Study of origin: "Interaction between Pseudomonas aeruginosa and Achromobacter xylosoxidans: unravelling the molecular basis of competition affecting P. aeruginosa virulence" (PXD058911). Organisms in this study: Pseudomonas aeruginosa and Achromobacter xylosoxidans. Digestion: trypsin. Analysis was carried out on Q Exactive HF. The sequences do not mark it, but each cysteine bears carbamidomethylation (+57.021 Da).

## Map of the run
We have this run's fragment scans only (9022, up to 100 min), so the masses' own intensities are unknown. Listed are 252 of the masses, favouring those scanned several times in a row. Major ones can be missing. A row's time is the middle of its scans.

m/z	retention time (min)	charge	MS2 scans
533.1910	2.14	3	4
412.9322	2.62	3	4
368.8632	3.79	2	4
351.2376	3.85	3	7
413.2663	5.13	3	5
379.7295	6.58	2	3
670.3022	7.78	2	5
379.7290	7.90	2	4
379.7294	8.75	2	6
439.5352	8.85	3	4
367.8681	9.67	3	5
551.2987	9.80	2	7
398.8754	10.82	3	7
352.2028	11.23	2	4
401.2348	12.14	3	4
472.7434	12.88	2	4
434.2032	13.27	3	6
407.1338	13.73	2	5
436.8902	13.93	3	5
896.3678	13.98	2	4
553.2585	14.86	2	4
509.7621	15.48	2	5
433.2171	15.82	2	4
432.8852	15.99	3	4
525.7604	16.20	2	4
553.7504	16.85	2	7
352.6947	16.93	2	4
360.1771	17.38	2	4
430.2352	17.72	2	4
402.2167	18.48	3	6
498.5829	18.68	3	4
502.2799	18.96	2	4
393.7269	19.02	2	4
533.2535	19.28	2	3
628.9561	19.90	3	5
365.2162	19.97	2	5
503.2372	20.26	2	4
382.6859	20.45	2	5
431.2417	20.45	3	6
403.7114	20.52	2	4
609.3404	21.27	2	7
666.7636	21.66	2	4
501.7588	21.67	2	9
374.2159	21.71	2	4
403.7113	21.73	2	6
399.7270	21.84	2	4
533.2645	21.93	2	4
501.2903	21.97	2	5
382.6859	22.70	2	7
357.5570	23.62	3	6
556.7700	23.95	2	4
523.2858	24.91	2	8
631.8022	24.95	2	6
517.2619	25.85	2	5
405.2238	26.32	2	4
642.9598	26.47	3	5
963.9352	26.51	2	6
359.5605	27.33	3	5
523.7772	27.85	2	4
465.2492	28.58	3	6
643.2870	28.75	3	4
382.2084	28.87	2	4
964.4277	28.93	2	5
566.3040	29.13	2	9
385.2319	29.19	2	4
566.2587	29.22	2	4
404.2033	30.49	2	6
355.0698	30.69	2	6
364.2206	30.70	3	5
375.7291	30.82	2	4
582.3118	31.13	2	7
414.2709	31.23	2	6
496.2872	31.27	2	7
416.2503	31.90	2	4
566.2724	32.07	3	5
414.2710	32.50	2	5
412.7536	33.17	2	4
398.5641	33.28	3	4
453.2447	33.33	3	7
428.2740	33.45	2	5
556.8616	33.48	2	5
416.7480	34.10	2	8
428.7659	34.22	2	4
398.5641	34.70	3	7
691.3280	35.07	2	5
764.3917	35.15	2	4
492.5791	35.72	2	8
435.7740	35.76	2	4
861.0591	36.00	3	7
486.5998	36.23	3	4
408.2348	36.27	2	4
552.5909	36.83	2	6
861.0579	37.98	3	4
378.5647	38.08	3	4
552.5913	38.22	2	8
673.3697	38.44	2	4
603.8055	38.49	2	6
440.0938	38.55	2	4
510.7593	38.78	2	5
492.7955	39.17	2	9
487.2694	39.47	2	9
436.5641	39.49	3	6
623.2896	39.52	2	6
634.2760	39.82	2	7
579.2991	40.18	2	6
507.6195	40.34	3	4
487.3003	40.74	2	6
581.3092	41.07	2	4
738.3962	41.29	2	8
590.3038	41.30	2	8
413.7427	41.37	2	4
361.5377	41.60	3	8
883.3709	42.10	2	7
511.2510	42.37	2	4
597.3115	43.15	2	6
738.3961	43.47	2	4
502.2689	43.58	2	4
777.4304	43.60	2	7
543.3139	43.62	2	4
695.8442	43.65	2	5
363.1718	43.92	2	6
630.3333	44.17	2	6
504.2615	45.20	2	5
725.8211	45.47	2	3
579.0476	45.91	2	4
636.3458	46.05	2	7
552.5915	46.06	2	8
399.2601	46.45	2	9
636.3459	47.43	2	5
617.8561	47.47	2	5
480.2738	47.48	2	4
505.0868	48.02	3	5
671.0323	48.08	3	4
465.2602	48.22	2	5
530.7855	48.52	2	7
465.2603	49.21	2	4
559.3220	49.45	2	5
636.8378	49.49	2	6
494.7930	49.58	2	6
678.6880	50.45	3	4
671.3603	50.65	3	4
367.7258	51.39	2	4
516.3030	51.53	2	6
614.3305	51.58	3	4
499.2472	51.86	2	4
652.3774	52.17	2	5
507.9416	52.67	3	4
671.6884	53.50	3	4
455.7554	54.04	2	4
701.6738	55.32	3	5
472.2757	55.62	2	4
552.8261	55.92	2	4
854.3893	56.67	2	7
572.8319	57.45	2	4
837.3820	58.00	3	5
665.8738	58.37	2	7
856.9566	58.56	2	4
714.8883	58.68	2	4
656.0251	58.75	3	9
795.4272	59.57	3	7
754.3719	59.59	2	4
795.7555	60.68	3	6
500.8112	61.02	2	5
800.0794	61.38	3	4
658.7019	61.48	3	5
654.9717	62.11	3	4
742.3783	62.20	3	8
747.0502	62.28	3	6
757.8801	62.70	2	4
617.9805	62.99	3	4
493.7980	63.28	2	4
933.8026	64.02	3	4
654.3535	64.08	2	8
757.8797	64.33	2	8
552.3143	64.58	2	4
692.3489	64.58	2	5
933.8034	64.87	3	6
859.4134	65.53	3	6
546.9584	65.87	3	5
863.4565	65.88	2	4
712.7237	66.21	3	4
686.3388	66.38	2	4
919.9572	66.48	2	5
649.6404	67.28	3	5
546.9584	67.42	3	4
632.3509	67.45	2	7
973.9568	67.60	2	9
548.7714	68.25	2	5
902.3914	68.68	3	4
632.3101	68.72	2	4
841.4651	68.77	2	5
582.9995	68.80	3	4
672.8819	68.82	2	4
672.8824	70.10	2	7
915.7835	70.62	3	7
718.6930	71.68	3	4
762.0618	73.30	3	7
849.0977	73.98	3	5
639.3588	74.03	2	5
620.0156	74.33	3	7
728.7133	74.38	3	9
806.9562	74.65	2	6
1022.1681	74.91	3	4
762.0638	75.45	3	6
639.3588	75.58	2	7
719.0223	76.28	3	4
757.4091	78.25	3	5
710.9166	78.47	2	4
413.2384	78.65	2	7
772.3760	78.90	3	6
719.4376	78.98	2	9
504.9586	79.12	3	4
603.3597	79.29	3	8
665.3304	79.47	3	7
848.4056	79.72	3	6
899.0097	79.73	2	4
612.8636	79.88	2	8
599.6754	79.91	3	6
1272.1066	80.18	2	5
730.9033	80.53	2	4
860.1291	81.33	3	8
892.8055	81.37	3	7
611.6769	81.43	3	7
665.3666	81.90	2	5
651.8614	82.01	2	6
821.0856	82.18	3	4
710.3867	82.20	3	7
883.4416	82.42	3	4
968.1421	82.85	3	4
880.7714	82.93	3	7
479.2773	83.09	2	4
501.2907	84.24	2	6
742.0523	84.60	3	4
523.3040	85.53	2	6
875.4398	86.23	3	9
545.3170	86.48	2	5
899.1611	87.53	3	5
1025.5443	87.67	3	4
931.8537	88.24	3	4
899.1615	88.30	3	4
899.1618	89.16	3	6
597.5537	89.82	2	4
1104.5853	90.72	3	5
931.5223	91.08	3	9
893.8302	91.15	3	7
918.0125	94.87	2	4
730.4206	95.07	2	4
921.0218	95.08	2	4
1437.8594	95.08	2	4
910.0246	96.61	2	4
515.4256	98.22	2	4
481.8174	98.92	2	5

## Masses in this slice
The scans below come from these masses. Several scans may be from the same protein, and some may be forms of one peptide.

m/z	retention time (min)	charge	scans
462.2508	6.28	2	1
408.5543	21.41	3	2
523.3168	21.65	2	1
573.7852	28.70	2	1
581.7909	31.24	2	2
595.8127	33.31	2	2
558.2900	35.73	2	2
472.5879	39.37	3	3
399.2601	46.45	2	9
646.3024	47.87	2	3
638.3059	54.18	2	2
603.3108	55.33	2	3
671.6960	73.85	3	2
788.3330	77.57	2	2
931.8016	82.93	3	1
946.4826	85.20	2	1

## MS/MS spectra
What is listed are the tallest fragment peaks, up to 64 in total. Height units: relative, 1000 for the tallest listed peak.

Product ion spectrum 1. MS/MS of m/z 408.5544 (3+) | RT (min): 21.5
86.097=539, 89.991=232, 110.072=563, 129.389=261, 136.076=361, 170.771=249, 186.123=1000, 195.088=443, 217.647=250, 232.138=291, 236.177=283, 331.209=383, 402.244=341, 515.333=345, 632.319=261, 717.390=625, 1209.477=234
Rank 1: NVVGHSDIAVGR
Confidence: 0.90
Protein: N-acetylmuramoyl-L-alanine amidase (amiD_2, A0A069Q4P8, Pseudomonas aeruginosa)
Fragment matches: a2 at 186.123 | y7 at 717.390 | H immonium at 110.072 | L/I immonium at 86.097 | int(GH) at 195.088 | y3 at 331.209 | y5 at 515.333 | y4 at 402.244 | y2 at 232.138

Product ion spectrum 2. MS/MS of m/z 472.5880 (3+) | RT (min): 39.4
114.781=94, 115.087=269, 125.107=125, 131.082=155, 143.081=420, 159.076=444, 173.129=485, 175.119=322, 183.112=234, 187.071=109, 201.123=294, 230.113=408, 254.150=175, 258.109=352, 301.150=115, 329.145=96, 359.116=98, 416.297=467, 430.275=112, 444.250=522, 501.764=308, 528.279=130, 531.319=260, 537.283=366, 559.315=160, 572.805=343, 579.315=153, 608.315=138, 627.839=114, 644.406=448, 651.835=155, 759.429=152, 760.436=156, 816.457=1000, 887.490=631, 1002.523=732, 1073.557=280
Rank 1: LSAAADAGDLDKLR
Confidence: 0.99
Protein: Cytochrome c' (P00138, Alcaligenes xylosoxydans)
Fragment matches: y7 at 816.457 | y9 at 1002.523 | y8 at 887.490 | y8²⁺ at 444.250 | a2 at 173.129 | y3 at 416.297 | y5 at 644.406 | int(SA) at 159.076 | int(AA) at 143.081 | int(SAA) at 230.113 | y10²⁺ at 537.283 | int(AAD) at 258.109 | y11²⁺ at 572.805 | y1 at 175.119 | y9²⁺ at 501.764 | b2 at 201.123 | y10 at 1073.557 | int(AA-CO) at 115.087 | y4 at 531.319 | b2-H2O at 183.112 | b3-H2O at 254.150 | int(SA-CO) at 131.082 | y13²⁺ at 651.835 | y6 at 759.429 | y12²⁺ at 608.315 | y10-H2O²⁺ at 528.279 | int(SAAA) at 301.150 | int(AD) at 187.071 | int(AAAD) at 329.145

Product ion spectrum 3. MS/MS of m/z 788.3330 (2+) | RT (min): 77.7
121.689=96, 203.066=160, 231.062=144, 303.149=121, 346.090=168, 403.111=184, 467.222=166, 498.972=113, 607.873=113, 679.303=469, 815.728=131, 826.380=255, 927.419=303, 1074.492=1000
Rank 1: DDDGVFTFPDYER
Confidence: 0.99
Protein: N-acetylmuramoyl-L-alanine amidase (amiD_2, A0A069Q4P8, Pseudomonas aeruginosa)
Fragment matches: y8 at 1074.492 | y5 at 679.303 | y7 at 927.419 | y6 at 826.380 | b4 at 403.111 | b3 at 346.090 | y3 at 467.222 | a2 at 203.066 | b2 at 231.062

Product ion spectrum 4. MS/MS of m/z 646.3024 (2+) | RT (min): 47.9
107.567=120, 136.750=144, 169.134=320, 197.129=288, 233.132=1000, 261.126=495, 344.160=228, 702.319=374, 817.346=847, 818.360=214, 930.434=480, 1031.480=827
Rank 1: M(ox)LTIDYNSYR
Confidence: 0.90
Protein: N-acetylmuramoyl-L-alanine amidase (amiD_2, A0A069Q4P8, Pseudomonas aeruginosa)
Fragment matches: a2 at 233.132 | y6 at 817.346 | y8 at 1031.480 | b2 at 261.126 | y7 at 930.434 | y5 at 702.319 | b2-CH4SO at 197.129 | b3-H2O at 344.160

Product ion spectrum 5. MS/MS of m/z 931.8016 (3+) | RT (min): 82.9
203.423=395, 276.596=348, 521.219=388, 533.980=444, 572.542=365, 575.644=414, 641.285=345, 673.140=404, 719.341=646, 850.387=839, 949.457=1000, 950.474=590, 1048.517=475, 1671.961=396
Rank 1: GVGVGGTILNAAADYSADLVVMGAYGHSK
Confidence: 0.60
Protein: Universal stress protein (BIZ92_25665, A0A1R1JTE5, Alcaligenes xylosoxydans), if the peptide is right
Fragment matches: y9 at 949.457 | y8 at 850.387 | y7 at 719.341 | y10 at 1048.517

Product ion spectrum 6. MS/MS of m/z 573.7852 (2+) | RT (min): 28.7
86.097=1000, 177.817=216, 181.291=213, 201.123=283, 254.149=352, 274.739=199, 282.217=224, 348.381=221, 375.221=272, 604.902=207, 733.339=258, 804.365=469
Compared with scan 2, the neutral mass is about 269.19 Da lighter. Shared peaks include that scan's b2. Moved by the same mass: scan 2's y5 to 375.221 (y3 here), y9 to 733.339 (y7 here), y10 to 804.365 (y8 here).
Rank 1: LSAAADAGDLDK
Confidence: 0.90
Protein: Cytochrome c' (P00138, Alcaligenes xylosoxydans)
Fragment matches: L/I immonium at 86.097 | y8 at 804.365 | b3-H2O at 254.149 | b2 at 201.123 | y3 at 375.221 | y7 at 733.339

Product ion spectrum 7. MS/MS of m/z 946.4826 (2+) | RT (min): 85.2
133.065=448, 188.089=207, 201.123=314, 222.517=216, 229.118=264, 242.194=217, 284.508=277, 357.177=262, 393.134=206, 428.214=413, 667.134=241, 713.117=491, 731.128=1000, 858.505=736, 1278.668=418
Rank 1: DIQAWEYQPLGPFLSK
Confidence: 0.90
Protein: fumarylacetoacetase (fahA, Q9I2A2, Pseudomonas aeruginosa)
Fragment matches: y8 at 858.505 | y11 at 1278.668 | b4 at 428.214 | a2 at 201.123 | b2 at 229.118 | b3 at 357.177

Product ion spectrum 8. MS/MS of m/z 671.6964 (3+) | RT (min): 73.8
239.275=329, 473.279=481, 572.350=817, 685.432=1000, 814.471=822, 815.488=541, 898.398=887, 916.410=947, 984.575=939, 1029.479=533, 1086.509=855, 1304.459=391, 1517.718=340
Rank 1: RDNLNDTSIGIEIVNLAR
Confidence: 0.90
Protein: N-acetylmuramoyl-L-alanine amidase (amiD_2, A0A069Q4P8, Pseudomonas aeruginosa)
Fragment matches: y6 at 685.432 | b8 at 916.410 | y9 at 984.575 | b8-H2O at 898.398 | b10 at 1086.509 | y7 at 814.471 | y5 at 572.350 | b9 at 1029.479 | y4 at 473.279

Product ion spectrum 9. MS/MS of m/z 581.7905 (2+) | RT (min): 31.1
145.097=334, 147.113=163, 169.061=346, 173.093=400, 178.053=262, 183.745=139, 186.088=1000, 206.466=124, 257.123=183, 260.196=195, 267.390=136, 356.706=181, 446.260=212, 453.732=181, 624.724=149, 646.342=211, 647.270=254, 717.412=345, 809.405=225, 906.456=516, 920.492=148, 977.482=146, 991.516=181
Rank 1: GQAPYDAAQ(deam)IK
Confidence: 0.95
Protein: Cytochrome c' (P00138, Alcaligenes xylosoxydans)
Fragment matches: b2 at 186.088 | y8 at 906.456 | b2-NH3 at 169.061 | int(PYDAAQ(deam)) at 647.270 | y7 at 809.405 | y6 at 646.342 | y2 at 260.196 | b3 at 257.123 | y8²⁺ at 453.732 | y1 at 147.113 | y9 at 977.482

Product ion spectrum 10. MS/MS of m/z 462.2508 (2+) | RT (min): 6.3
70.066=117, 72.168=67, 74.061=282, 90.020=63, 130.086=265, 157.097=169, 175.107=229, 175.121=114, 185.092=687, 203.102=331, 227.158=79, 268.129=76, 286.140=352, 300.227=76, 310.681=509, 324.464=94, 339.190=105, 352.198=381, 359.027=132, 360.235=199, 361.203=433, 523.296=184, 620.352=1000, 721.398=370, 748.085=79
Rank 1: TTTPYGKR
Confidence: 0.99
Protein: N-acetylmuramoyl-L-alanine amidase (amiD_2, A0A069Q4P8, Pseudomonas aeruginosa)
Fragment matches: y5 at 620.352 | b2-H2O at 185.092 | y5²⁺ at 310.681 | y6²⁺ at 361.203 | y6-H2O²⁺ at 352.198 | y6 at 721.398 | b3-H2O at 286.140 | b2 at 203.102 | a1 at 74.061 | a2 at 175.107 | y3 at 360.235 | y4 at 523.296 | P immonium at 70.066 | y1 at 175.121

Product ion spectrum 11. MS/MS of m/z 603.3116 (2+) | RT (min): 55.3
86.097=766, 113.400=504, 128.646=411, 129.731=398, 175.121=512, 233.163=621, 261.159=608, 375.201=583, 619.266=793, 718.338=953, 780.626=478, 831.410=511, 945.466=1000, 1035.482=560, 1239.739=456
Rank 1: IFNLVAEEDR
Confidence: 0.99
Protein: N-acetylmuramoyl-L-alanine amidase (amiD_2, A0A069Q4P8, Pseudomonas aeruginosa)
Fragment matches: y8 at 945.466 | y6 at 718.338 | y5 at 619.266 | L/I immonium at 86.097 | a2 at 233.163 | b2 at 261.159 | b3 at 375.201 | y1 at 175.121 | y7 at 831.410

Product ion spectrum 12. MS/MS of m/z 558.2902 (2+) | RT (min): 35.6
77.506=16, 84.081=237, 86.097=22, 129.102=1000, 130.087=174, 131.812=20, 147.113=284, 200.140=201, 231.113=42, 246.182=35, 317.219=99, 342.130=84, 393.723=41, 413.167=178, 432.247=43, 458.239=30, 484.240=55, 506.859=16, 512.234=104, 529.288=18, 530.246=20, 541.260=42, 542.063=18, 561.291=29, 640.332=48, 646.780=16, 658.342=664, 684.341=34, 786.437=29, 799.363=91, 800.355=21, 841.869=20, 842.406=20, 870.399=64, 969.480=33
Rank 1: (pyro)-QFAKPEDAVK
Confidence: 0.99
Protein: Cytochrome c' (P00138, Alcaligenes xylosoxydans)
Fragment matches: y1-H2O at 129.102 | y6 at 658.342 | y1 at 147.113 | K-NH3 immonium at 84.081 | int(AK) at 200.140 | int(PEDA) at 413.167 | y1-NH3 at 130.087 | int(PEDAV) at 512.234 | y3 at 317.219 | b7 at 799.363 | int(PED) at 342.130 | b8 at 870.399 | y6-H2O at 640.332 | y4 at 432.247 | a2 at 231.113 | y7²⁺ at 393.723 | y2 at 246.182 | b6 at 684.341 | b9 at 969.480 | b4 at 458.239 | y5 at 561.291 | y7 at 786.437 | a8 at 842.406

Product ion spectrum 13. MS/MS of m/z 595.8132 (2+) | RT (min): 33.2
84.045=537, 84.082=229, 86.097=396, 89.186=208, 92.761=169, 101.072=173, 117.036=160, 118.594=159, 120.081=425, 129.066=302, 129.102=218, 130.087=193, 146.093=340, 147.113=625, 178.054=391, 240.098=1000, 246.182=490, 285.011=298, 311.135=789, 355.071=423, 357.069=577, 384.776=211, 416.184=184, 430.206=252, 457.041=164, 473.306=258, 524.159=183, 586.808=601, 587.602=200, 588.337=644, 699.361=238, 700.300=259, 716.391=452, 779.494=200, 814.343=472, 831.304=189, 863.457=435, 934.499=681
Rank 1: QQAFQDNIVK
Confidence: 0.99
Protein: Cytochrome c' (P00138, Alcaligenes xylosoxydans)
Fragment matches: b2-NH3 at 240.098 | b3-NH3 at 311.135 | y8 at 934.499 | y5 at 588.337 | y1 at 147.113 | prec-H2O²⁺ at 586.808 | Q-NH3 immonium at 84.045 | y2 at 246.182 | b7-H2O at 814.343 | y6 at 716.391 | y7 at 863.457 | F immonium at 120.081 | L/I immonium at 86.097 | b6-H2O at 700.300 | y4 at 473.306 | y6-NH3 at 699.361 | K-NH3 immonium at 84.082 | y1-H2O at 129.102 | y1-NH3 at 130.087 | a1 at 101.072

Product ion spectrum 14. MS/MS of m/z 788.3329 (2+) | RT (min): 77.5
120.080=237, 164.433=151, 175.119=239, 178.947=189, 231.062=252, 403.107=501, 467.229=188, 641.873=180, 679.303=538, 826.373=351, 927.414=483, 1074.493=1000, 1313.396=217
Same precursor as scan 3 and at about the same time. Shared peaks include that scan's b2, b4, y3, y5, y6, y7 and y8.
Rank 1: DDDGVFTFPDYER
Confidence: 0.99
Protein: N-acetylmuramoyl-L-alanine amidase (amiD_2, A0A069Q4P8, Pseudomonas aeruginosa)
Fragment matches: y8 at 1074.493 | y5 at 679.303 | b4 at 403.107 | y7 at 927.414 | y6 at 826.373 | b2 at 231.062 | y1 at 175.119 | F immonium at 120.080 | y3 at 467.229

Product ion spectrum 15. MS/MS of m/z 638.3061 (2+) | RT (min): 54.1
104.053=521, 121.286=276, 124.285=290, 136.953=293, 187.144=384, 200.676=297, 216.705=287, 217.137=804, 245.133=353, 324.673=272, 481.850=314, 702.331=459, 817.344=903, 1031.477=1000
Compared with scan 4, the neutral mass is about 15.99 Da lighter. Recurring here: that scan's y5, y6 and y8. Shifted by that mass: scan 4's b2 to 245.133.
Rank 1: MLTIDYNSYR
Confidence: 0.90
Protein: N-acetylmuramoyl-L-alanine amidase (amiD_2, A0A069Q4P8, Pseudomonas aeruginosa)
Fragment matches: y8 at 1031.477 | y6 at 817.344 | a2 at 217.137 | M immonium at 104.053 | y5 at 702.331 | b2 at 245.133

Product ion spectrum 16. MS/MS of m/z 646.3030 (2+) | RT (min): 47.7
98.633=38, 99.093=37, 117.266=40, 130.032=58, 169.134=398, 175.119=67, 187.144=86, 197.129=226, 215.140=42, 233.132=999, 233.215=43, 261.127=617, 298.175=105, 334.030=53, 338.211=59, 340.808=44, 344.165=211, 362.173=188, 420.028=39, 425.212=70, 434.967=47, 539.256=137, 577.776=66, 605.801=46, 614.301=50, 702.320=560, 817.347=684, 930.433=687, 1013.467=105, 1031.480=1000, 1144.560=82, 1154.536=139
Same precursor as scan 4 and at about the same time. Shared peaks include scan 4's b2, y5, y6, y7 and y8.
Rank 1: M(ox)LTIDYNSYR
Confidence: 0.99
Protein: N-acetylmuramoyl-L-alanine amidase (amiD_2, A0A069Q4P8, Pseudomonas aeruginosa)
Fragment matches: y8 at 1031.480 | a2 at 233.132 | y7 at 930.433 | y6 at 817.347 | b2 at 261.127 | y5 at 702.320 | b2-CH4SO at 197.129 | b3-H2O at 344.165 | b3 at 362.173 | y4 at 539.256 | y8-H2O at 1013.467 | b3-CH4SO at 298.175 | int(LT-CO) at 187.144 | y9 at 1144.560 | y3 at 425.212 | y1 at 175.119 | prec-CH4SO²⁺ at 614.301 | int(LT) at 215.140

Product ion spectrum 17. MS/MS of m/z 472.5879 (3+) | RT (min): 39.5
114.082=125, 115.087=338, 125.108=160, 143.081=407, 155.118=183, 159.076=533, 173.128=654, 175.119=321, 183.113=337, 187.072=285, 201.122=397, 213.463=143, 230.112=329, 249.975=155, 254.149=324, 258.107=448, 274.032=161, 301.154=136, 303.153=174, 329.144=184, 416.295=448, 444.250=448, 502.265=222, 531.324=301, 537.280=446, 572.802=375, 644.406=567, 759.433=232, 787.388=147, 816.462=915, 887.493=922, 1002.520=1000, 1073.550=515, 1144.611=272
The same precursor as scan 2 and at about the same time. Recurring here: scan 2's y6, y7, y8, y8²⁺, y9, y10, y10²⁺ and y11²⁺.
Rank 1: LSAAADAGDLDKLR
Confidence: 0.99
Protein: Cytochrome c' (P00138, Alcaligenes xylosoxydans)
Fragment matches: y9 at 1002.520 | y8 at 887.493 | y7 at 816.462 | a2 at 173.128 | y5 at 644.406 | int(SA) at 159.076 | y10 at 1073.550 | y3 at 416.295 | int(AAD) at 258.107 | y8²⁺ at 444.250 | y10²⁺ at 537.280 | int(AA) at 143.081 | b2 at 201.122 | y11²⁺ at 572.802 | int(AA-CO) at 115.087 | b2-H2O at 183.113 | int(SAA) at 230.112 | b3-H2O at 254.149 | y1 at 175.119 | y4 at 531.324 | int(AD) at 187.072 | y6 at 759.433 | int(AAAD) at 329.144

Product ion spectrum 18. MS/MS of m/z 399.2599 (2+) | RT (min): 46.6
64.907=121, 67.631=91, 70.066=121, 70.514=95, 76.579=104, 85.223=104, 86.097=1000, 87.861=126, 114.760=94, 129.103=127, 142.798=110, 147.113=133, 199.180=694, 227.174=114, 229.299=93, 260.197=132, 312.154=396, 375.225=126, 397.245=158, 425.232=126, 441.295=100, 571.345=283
Rank 1: no reliable match

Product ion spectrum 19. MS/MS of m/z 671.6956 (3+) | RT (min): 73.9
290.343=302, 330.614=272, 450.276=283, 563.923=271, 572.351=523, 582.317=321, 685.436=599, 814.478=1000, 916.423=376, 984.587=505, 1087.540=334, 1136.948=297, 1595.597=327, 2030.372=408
Same precursor as scan 8 and at about the same time. Recurring here: that scan's y5, y6, y7 and y9.
Rank 1: RDNLNDTSIGIEIVNLAR
Confidence: 0.90
Protein: N-acetylmuramoyl-L-alanine amidase (amiD_2, A0A069Q4P8, Pseudomonas aeruginosa)
Fragment matches: y7 at 814.478 | y6 at 685.436 | y5 at 572.351 | y9 at 984.587

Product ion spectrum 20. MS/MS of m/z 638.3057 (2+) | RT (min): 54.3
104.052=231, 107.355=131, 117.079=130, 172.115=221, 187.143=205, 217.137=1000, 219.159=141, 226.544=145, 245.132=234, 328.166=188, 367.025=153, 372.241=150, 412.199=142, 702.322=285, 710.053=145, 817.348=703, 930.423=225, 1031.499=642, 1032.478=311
Same precursor as scan 15 and at about the same time. The peaks in common include that scan's b2, y5 and y6.
Rank 1: MLTIDYNSYR
Confidence: 0.90
Protein: N-acetylmuramoyl-L-alanine amidase (amiD_2, A0A069Q4P8, Pseudomonas aeruginosa)
Fragment matches: a2 at 217.137 | y6 at 817.348 | y5 at 702.322 | b2 at 245.132 | M immonium at 104.052 | b3-H2O at 328.166

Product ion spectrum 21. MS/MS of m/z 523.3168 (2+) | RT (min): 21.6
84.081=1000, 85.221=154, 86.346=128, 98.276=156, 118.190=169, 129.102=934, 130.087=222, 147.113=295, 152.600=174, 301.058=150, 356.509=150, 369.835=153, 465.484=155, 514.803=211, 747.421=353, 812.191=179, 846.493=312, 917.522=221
Rank 1: no reliable match

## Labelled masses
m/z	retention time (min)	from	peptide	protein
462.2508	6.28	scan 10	TTTPYGKR	N-acetylmuramoyl-L-alanine amidase (A0A069Q4P8)
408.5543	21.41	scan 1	NVVGHSDIAVGR	N-acetylmuramoyl-L-alanine amidase (A0A069Q4P8)
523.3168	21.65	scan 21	not assigned	-
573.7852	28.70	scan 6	LSAAADAGDLDK	Cytochrome c' (P00138)
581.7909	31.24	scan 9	GQAPYDAAQ(deam)IK	Cytochrome c' (P00138)
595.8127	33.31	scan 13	QQAFQDNIVK	Cytochrome c' (P00138)
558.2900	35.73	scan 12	(pyro)-QFAKPEDAVK	Cytochrome c' (P00138)
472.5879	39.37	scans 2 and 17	LSAAADAGDLDKLR	Cytochrome c' (P00138)
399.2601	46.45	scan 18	not assigned	-
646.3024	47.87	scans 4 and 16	M(ox)LTIDYNSYR	N-acetylmuramoyl-L-alanine amidase (A0A069Q4P8)
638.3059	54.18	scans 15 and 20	MLTIDYNSYR	N-acetylmuramoyl-L-alanine amidase (A0A069Q4P8)
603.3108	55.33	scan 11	IFNLVAEEDR	N-acetylmuramoyl-L-alanine amidase (A0A069Q4P8)
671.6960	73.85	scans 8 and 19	RDNLNDTSIGIEIVNLAR	N-acetylmuramoyl-L-alanine amidase (A0A069Q4P8)
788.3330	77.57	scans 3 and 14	DDDGVFTFPDYER	N-acetylmuramoyl-L-alanine amidase (A0A069Q4P8)
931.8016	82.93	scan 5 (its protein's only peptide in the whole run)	GVGVGGTILNAAADYSADLVVMGAYGHSK (uncertain)	Universal stress protein (A0A1R1JTE5), if the peptide is right (rests on one peptide)
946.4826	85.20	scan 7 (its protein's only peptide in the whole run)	DIQAWEYQPLGPFLSK	fahA (rests on one peptide)

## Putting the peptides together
- Scans 1, 3, 4, 8, 10, 11, 14, 15, 16, 19 and 20: 6 peptides of N-acetylmuramoyl-L-alanine amidase (amiD_2, A0A069Q4P8, Pseudomonas aeruginosa). These scans cover residues 1-18, 67-76, 88-118 and 142-153 of its 255 residues.
- Scans 2, 6, 9, 12, 13 and 17: 5 peptides of Cytochrome c' (P00138, Alcaligenes xylosoxydans). These scans cover residues 1-10, 32-42 and 83-106 of its 127 residues.